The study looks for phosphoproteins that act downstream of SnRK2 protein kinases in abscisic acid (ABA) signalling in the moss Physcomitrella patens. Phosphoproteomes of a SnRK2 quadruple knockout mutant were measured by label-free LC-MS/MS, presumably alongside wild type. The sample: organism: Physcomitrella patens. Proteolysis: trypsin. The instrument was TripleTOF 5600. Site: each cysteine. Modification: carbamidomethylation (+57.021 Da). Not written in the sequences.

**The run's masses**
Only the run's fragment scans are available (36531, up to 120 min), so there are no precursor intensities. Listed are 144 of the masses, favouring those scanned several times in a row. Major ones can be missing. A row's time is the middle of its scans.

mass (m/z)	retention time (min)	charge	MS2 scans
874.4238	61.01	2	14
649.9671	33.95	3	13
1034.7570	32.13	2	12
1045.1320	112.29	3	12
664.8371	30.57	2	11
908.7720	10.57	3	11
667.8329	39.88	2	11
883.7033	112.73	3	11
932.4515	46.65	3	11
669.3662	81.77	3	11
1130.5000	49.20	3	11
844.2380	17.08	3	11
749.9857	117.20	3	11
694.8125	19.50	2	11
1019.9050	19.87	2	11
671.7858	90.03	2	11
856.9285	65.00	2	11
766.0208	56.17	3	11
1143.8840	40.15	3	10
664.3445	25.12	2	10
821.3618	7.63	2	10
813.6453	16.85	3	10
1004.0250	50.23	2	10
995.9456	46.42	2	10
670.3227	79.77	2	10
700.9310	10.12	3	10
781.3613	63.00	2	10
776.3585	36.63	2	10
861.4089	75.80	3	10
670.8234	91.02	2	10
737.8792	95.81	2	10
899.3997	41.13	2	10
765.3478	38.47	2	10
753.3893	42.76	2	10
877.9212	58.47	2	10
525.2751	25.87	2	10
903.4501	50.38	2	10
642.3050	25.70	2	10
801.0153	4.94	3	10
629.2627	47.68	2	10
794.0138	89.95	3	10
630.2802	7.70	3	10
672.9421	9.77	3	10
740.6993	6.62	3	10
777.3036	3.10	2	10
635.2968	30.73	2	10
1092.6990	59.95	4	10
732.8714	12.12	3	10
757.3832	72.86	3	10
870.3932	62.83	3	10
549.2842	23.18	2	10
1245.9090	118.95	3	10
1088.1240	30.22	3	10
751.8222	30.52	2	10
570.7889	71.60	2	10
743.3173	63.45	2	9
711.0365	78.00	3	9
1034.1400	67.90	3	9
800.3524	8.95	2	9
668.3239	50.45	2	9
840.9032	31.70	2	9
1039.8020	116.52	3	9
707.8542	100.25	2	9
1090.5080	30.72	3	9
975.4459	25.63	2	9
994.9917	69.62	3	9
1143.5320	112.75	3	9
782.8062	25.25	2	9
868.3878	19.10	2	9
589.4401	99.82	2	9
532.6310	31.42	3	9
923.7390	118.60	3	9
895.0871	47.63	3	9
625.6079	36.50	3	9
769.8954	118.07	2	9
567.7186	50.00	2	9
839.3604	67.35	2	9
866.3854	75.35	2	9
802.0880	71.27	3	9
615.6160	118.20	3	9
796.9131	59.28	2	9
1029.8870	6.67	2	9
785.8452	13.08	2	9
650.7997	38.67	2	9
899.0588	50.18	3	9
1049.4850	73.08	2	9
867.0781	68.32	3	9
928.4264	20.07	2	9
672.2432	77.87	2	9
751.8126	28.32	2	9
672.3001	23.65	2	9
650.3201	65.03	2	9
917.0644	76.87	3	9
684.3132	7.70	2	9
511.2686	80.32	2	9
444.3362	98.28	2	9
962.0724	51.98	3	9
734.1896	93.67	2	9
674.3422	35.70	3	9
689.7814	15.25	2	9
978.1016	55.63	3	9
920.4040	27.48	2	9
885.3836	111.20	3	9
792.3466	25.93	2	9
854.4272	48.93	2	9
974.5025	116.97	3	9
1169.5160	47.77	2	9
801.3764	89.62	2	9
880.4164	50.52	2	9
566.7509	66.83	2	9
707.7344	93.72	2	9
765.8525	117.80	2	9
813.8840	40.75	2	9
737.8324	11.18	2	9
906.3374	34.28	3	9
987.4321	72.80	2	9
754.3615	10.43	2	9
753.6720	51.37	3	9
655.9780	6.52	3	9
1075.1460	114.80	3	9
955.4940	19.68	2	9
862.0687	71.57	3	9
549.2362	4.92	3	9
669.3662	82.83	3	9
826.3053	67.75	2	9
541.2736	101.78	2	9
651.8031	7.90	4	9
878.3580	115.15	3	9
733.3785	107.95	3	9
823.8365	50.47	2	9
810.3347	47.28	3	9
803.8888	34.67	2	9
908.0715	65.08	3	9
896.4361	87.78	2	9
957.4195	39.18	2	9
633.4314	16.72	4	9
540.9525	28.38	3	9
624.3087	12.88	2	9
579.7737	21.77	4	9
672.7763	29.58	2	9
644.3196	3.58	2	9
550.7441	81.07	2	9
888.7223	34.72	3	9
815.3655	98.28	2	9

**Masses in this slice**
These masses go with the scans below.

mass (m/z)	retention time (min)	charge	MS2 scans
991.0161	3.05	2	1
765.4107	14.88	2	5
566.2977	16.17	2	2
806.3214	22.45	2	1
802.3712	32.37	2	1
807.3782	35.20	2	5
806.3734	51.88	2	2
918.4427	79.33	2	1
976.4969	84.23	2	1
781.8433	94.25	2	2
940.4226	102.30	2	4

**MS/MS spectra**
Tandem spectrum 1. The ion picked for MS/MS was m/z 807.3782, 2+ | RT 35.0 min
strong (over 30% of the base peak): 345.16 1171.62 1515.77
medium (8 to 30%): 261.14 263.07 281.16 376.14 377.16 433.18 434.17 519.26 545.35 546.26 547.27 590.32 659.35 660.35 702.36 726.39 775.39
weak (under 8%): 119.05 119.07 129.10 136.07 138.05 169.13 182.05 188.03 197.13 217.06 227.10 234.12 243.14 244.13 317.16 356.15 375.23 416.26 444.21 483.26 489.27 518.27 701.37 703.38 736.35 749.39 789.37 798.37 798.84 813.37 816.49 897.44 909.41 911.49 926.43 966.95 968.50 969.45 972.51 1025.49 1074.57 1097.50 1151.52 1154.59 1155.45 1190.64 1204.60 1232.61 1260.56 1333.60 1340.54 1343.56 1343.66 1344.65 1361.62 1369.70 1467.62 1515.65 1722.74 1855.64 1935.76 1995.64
Match: S(ph)M(ox)KPEEIITNLDK
Probability: 0.99
Matched peaks:
ion	m/z
b2-H3PO4	217.06
y2-H2O	244.13
b3-H3PO4	345.16
PEE internal	356.15
y3	375.23
TNLD internal	444.21
y4	489.27
y5	590.32
prec-CH4SO(2+)	775.39
prec-H2O(2+)	798.37
b7-H3PO4	813.37
y7	816.49
y9	1074.57
y10-NH3	1154.59
y10	1171.62
b12	1467.62

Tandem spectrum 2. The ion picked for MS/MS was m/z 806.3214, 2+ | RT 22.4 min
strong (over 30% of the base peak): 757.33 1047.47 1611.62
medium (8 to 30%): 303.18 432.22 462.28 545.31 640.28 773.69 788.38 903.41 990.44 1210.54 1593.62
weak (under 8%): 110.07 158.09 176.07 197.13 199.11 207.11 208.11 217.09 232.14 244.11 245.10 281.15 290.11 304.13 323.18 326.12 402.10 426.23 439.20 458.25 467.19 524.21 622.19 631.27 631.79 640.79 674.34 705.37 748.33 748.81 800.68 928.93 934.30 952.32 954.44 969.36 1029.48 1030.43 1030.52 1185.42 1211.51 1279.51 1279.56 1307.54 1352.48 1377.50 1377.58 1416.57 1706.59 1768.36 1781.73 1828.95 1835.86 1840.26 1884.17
Match: SFS(ph)YGSDNELEAGR
Probability: 0.95
Matched peaks:
ion	m/z
y1-NH3	158.09
a2	207.11
y2	232.14
y3	303.18
b3-H3PO4	304.13
b3	402.10
y4	432.22
b4-H3PO4	467.19
b5-H3PO4	524.21
y5	545.31
b5	622.19
y12-H3PO4(2+)	640.28
y6	674.34
prec-H3PO4(2+)	757.33
y7	788.38
y8	903.41
b9-H3PO4	969.36
y9	990.44
y10-NH3	1030.43
y10	1047.47
y11	1210.54
b11-H3PO4	1211.51
y12-H3PO4	1279.56
prec	1611.62

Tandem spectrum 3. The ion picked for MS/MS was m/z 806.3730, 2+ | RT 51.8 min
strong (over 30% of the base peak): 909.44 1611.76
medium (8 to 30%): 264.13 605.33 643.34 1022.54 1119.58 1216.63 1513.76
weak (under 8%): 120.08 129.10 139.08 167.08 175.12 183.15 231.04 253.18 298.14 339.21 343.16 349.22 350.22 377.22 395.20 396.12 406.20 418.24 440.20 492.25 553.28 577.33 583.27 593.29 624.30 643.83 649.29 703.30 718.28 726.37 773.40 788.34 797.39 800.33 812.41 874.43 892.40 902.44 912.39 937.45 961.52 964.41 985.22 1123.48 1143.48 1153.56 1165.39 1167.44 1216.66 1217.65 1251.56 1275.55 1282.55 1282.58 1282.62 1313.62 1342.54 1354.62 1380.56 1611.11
Match: LDS(ph)PPLPTSAFSGSR
Probability: 0.99
Matched peaks:
ion	m/z
imm. F	120.08
y1	175.12
b3-H3PO4	298.14
b4-H3PO4	395.20
y4	406.20
b5-H3PO4	492.25
y5	553.28
b6-H3PO4	605.33
y13-H3PO4(2+)	643.34
b6	703.30
y9-NH3	892.40
y9	909.44
b10-H3PO4	961.52
y10	1022.54
y11	1119.58
y12	1216.63
b12-H2O	1275.55

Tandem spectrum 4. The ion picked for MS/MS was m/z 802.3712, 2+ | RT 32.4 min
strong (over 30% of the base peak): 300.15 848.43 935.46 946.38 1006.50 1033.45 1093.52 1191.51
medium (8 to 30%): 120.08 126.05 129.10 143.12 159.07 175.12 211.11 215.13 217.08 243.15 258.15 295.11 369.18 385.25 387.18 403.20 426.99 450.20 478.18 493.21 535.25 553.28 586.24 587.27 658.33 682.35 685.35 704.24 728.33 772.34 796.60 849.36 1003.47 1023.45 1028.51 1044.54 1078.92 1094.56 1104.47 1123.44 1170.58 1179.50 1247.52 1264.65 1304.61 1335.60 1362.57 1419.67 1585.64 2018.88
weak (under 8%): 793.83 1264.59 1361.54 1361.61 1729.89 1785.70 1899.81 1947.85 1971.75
Match: LEGISASPS(ph)SGYLSR
Probability: 0.80
Alternatives: LEGISASPSSGYLS(ph)R - 0.10
Matched peaks under the best match:
ion	m/z
y1	175.12
b3	300.15
y6	682.35
y8-H3PO4	848.43
y7	849.36
y9-H3PO4	935.46
y10-H3PO4	1006.50
y9	1033.45
y11-H3PO4	1093.52
y10	1104.47
y11	1191.51
y12	1304.61
y13	1361.61

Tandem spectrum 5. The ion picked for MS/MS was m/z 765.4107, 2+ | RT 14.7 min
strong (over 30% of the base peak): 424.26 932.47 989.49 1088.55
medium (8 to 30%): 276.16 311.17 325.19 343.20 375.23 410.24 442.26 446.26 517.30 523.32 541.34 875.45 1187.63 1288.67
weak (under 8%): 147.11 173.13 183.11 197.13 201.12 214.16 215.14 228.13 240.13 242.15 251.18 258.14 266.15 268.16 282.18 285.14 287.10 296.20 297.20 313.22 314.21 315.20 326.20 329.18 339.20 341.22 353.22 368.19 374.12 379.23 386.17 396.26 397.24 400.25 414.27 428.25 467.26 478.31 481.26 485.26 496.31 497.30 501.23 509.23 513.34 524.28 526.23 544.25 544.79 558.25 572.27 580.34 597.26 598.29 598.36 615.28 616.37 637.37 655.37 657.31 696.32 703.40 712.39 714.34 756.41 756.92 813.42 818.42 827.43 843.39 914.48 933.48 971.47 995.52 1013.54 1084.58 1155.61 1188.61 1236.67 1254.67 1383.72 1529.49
Match: GAITVVGGGDSVAAVEK
Probability: 0.99
Matched peaks:
ion	m/z
y1	147.11
TV internal	201.12
a3	214.16
b3	242.15
y2-H2O	258.14
y2	276.16
GGGD internal	287.10
ITV-H2O internal	296.20
ITV internal	314.21
a4	315.20
b4-H2O	325.19
SVAA internal	329.18
VAAV internal	341.22
b4	343.20
y3	375.23
a5	414.27
b5-H2O	424.26
y4-H2O	428.25
b5	442.26
y4	446.26
a6	513.34
y5	517.30
b6-H2O	523.32
b6	541.34
y12(2+)	544.79
b7-H2O	580.34
b7	598.36
y6	616.37
b8-H2O	637.37
b8	655.37
y7	703.40
b9	712.39
prec-H2O(2+)	756.41
y8	818.42
b10	827.43
y9	875.45
y10	932.47
y11-H2O	971.47
y11	989.49
b12-H2O	995.52
b12	1013.54
b13	1084.58
y12	1088.55
b14	1155.61
y13	1187.63
b15-H2O	1236.67
b15	1254.67
y14	1288.67
b16	1383.72

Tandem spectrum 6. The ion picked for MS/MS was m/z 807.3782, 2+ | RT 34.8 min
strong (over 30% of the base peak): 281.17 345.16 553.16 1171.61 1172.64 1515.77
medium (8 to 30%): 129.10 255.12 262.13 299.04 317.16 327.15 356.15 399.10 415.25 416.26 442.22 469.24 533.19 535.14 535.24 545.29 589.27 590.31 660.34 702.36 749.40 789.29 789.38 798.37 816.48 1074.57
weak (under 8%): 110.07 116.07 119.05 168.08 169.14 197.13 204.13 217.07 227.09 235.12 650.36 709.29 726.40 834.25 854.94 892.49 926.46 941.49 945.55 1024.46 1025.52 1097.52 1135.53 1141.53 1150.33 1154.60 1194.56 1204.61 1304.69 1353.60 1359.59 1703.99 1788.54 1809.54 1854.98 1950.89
Same precursor as scan 1 and at about the same time. Recurring here: that scan's y5, y7, y9 and y10.
Match: S(ph)M(ox)KPEEIITNLDK
Probability: 0.99
Matched peaks:
ion	m/z
y1-H2O	129.10
y2	262.13
b3-H3PO4	345.16
PEE internal	356.15
b4-H3PO4	442.22
y5	590.31
y11(2+)	650.36
prec-H2O(2+)	798.37
y7	816.48
b8-H3PO4	926.46
b8	1024.46
y9	1074.57
y10-NH3	1154.60
y10	1171.61

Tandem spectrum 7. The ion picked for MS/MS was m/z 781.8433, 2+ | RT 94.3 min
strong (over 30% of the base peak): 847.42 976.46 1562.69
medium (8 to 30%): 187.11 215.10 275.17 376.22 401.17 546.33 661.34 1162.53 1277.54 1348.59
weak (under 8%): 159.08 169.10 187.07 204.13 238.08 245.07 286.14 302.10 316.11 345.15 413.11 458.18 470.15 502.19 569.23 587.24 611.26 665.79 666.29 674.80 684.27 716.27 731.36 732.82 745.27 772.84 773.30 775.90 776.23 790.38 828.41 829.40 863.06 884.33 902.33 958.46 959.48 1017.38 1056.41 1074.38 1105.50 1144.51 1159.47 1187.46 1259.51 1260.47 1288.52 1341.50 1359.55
Match: DVADGEEGEDGLTAGK
Probability: 0.99
Matched peaks:
ion	m/z
a2	187.11
y2	204.13
b2	215.10
y3	275.17
b3	286.14
GEE internal	316.11
y4	376.22
b4	401.17
b5	458.18
y6	546.33
b6-H2O	569.23
b6	587.24
y7	661.34
y14-H2O(2+)	665.79
y14-NH3(2+)	666.29
y14(2+)	674.80
b7	716.27
prec-H2O(2+)	772.84
b8	773.30
y8	790.38
y9-H2O	829.40
y9	847.42
b9-H2O	884.33
b9	902.33
y10-H2O	958.46
y10	976.46
b10	1017.38
b11	1074.38
y11	1105.50
y12-H2O	1144.51
a12	1159.47
y12	1162.53
b12	1187.46
y13	1277.54
b13	1288.52
y14	1348.59
b14	1359.55
prec	1562.69

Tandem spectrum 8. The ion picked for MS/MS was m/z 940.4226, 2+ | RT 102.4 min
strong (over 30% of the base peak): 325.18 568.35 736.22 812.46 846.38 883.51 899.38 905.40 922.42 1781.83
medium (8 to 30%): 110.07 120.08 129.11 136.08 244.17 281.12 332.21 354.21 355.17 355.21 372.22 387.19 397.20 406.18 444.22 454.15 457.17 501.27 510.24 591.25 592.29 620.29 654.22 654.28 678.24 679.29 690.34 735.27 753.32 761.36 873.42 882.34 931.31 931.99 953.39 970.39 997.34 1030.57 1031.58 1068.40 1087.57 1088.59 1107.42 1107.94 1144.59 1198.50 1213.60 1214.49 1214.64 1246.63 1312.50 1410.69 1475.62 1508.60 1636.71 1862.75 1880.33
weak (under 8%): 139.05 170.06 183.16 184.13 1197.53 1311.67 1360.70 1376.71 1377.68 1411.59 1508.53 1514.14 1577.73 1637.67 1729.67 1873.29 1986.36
Match: SGFNYS(ph)GGFAPFPVQPK
Probability: 0.85
Alternatives: S(ph)GFNYSGGFAPFPVQPK - 0.05
Matched peaks under the best match:
ion	m/z
imm. F	120.08
y2	244.17
PVQ internal	325.18
y3-H2O	354.21
y3	372.22
b4	406.18
y5	568.35
y7	812.46
y8	883.51
b9-H3PO4	899.38
b10-H3PO4	970.39
b9	997.34
y9	1030.57
b10	1068.40
b12	1312.50
y13-H3PO4	1376.71
b14	1508.60
b15	1636.71

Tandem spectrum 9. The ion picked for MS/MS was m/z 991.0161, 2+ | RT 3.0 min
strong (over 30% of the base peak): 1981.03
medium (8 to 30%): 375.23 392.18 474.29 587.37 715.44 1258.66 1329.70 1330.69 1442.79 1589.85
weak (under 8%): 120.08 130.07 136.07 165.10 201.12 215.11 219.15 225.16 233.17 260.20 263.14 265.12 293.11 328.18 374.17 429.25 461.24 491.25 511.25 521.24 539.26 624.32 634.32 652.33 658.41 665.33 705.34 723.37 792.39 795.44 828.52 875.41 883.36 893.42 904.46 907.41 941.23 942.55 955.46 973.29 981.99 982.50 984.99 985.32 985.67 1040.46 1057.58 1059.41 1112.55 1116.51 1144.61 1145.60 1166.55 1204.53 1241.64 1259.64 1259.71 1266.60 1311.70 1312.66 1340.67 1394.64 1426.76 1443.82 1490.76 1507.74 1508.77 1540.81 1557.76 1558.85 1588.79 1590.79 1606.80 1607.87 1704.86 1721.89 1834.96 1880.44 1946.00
Match: EYVFIANSDNLGAIVDLK
Probability: 0.99
Matched peaks:
ion	m/z
imm. F	120.08
y2	260.20
YV internal	263.14
a2	265.12
b2	293.11
IVD internal	328.18
b3-H2O	374.17
y3	375.23
b3	392.18
y4	474.29
a4	511.25
b4-H2O	521.24
b4	539.26
y5	587.37
b5-H2O	634.32
b5	652.33
y6	658.41
y7	715.44
b6	723.37
y15(2+)	795.44
y8	828.52
b8-NH3	907.41
y9	942.55
prec-NH3(2+)	982.50
y10	1057.58
y11	1144.61
y12-NH3	1241.64
y12	1258.66
b11	1266.60
y13-H2O	1311.70
y13-NH3	1312.66
y13	1329.70
b13	1394.64
y14	1442.79
b14	1507.74
b15-H2O	1588.79
y15	1589.85
b15	1606.80
b17	1834.96
prec	1981.03

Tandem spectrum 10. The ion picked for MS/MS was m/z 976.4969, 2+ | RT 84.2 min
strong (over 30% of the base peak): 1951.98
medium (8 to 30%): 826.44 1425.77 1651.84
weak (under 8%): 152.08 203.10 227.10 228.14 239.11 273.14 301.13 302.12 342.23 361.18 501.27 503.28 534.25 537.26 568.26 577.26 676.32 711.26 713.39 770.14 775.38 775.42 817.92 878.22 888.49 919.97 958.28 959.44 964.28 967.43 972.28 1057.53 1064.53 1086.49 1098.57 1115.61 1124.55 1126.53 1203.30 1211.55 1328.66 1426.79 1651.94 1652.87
Match: NWPEPNVQVIVVTDGER
Probability: 0.90
Matched peaks:
ion	m/z
a2	273.14
b2	301.13
y3	361.18
PEPNV internal	537.26
y5	577.26
y6	676.32
y13(2+)	713.39
y15-NH3(2+)	817.92
y15(2+)	826.44
y8	888.49
b9	1064.53
y10-NH3	1098.57
y10	1115.61
y13	1425.77
y15	1651.84
prec	1951.98

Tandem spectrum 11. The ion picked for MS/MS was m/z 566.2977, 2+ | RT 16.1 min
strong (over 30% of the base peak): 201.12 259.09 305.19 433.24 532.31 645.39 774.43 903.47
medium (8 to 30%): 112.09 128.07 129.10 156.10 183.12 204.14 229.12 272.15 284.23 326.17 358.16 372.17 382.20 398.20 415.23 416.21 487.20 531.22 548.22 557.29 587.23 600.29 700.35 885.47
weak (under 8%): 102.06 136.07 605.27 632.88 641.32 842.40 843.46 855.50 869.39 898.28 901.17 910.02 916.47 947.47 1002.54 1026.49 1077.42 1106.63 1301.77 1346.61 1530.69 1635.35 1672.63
Match: DIEEIVQTGK
Probability: 0.99
Matched peaks:
ion	m/z
y1-H2O	129.10
a2	201.12
y2	204.14
b2	229.12
y3	305.19
b3	358.16
IEE internal	372.17
y4-H2O	415.23
y4-NH3	416.21
y4	433.24
b4	487.20
y5	532.31
prec-H2O(2+)	557.29
b5	600.29
y6	645.39
y7	774.43
y8-H2O	885.47
y8	903.47

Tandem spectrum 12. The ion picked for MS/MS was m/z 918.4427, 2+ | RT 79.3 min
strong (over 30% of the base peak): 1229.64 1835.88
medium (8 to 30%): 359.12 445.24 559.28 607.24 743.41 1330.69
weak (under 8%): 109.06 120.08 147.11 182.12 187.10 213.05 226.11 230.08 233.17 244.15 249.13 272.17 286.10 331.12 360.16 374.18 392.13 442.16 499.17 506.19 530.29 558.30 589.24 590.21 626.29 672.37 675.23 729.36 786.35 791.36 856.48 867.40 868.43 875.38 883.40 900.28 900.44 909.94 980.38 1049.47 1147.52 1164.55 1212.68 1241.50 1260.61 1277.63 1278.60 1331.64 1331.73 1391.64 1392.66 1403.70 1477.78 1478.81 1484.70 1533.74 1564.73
Match: NDQ(deam)FTPEFIAINPNSK
Probability: 0.95
Matched peaks:
ion	m/z
imm. F	120.08
y1	147.11
b2-NH3	213.05
b2	230.08
a3	331.12
b3	359.12
y4	445.24
b4	506.19
y5	559.28
b5-NH3	590.21
b5	607.24
y6	672.37
y7	743.41
y8	856.48
prec-NH3(2+)	909.94
b8	980.38
y11	1229.64
y12	1330.69
b12	1391.64
y13	1477.78
prec	1835.88

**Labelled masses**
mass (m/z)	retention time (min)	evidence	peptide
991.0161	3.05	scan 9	EYVFIANSDNLGAIVDLK
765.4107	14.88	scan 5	GAITVVGGGDSVAAVEK
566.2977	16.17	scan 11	DIEEIVQTGK
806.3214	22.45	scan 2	SFS(ph)YGSDNELEAGR
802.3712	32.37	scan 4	LEGISASPS(ph)SGYLSR (site uncertain)
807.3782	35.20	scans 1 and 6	S(ph)M(ox)KPEEIITNLDK
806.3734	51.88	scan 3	LDS(ph)PPLPTSAFSGSR
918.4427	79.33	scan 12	NDQ(deam)FTPEFIAINPNSK
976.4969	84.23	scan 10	NWPEPNVQVIVVTDGER
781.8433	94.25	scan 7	DVADGEEGEDGLTAGK
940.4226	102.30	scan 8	SGFNYS(ph)GGFAPFPVQPK (site uncertain)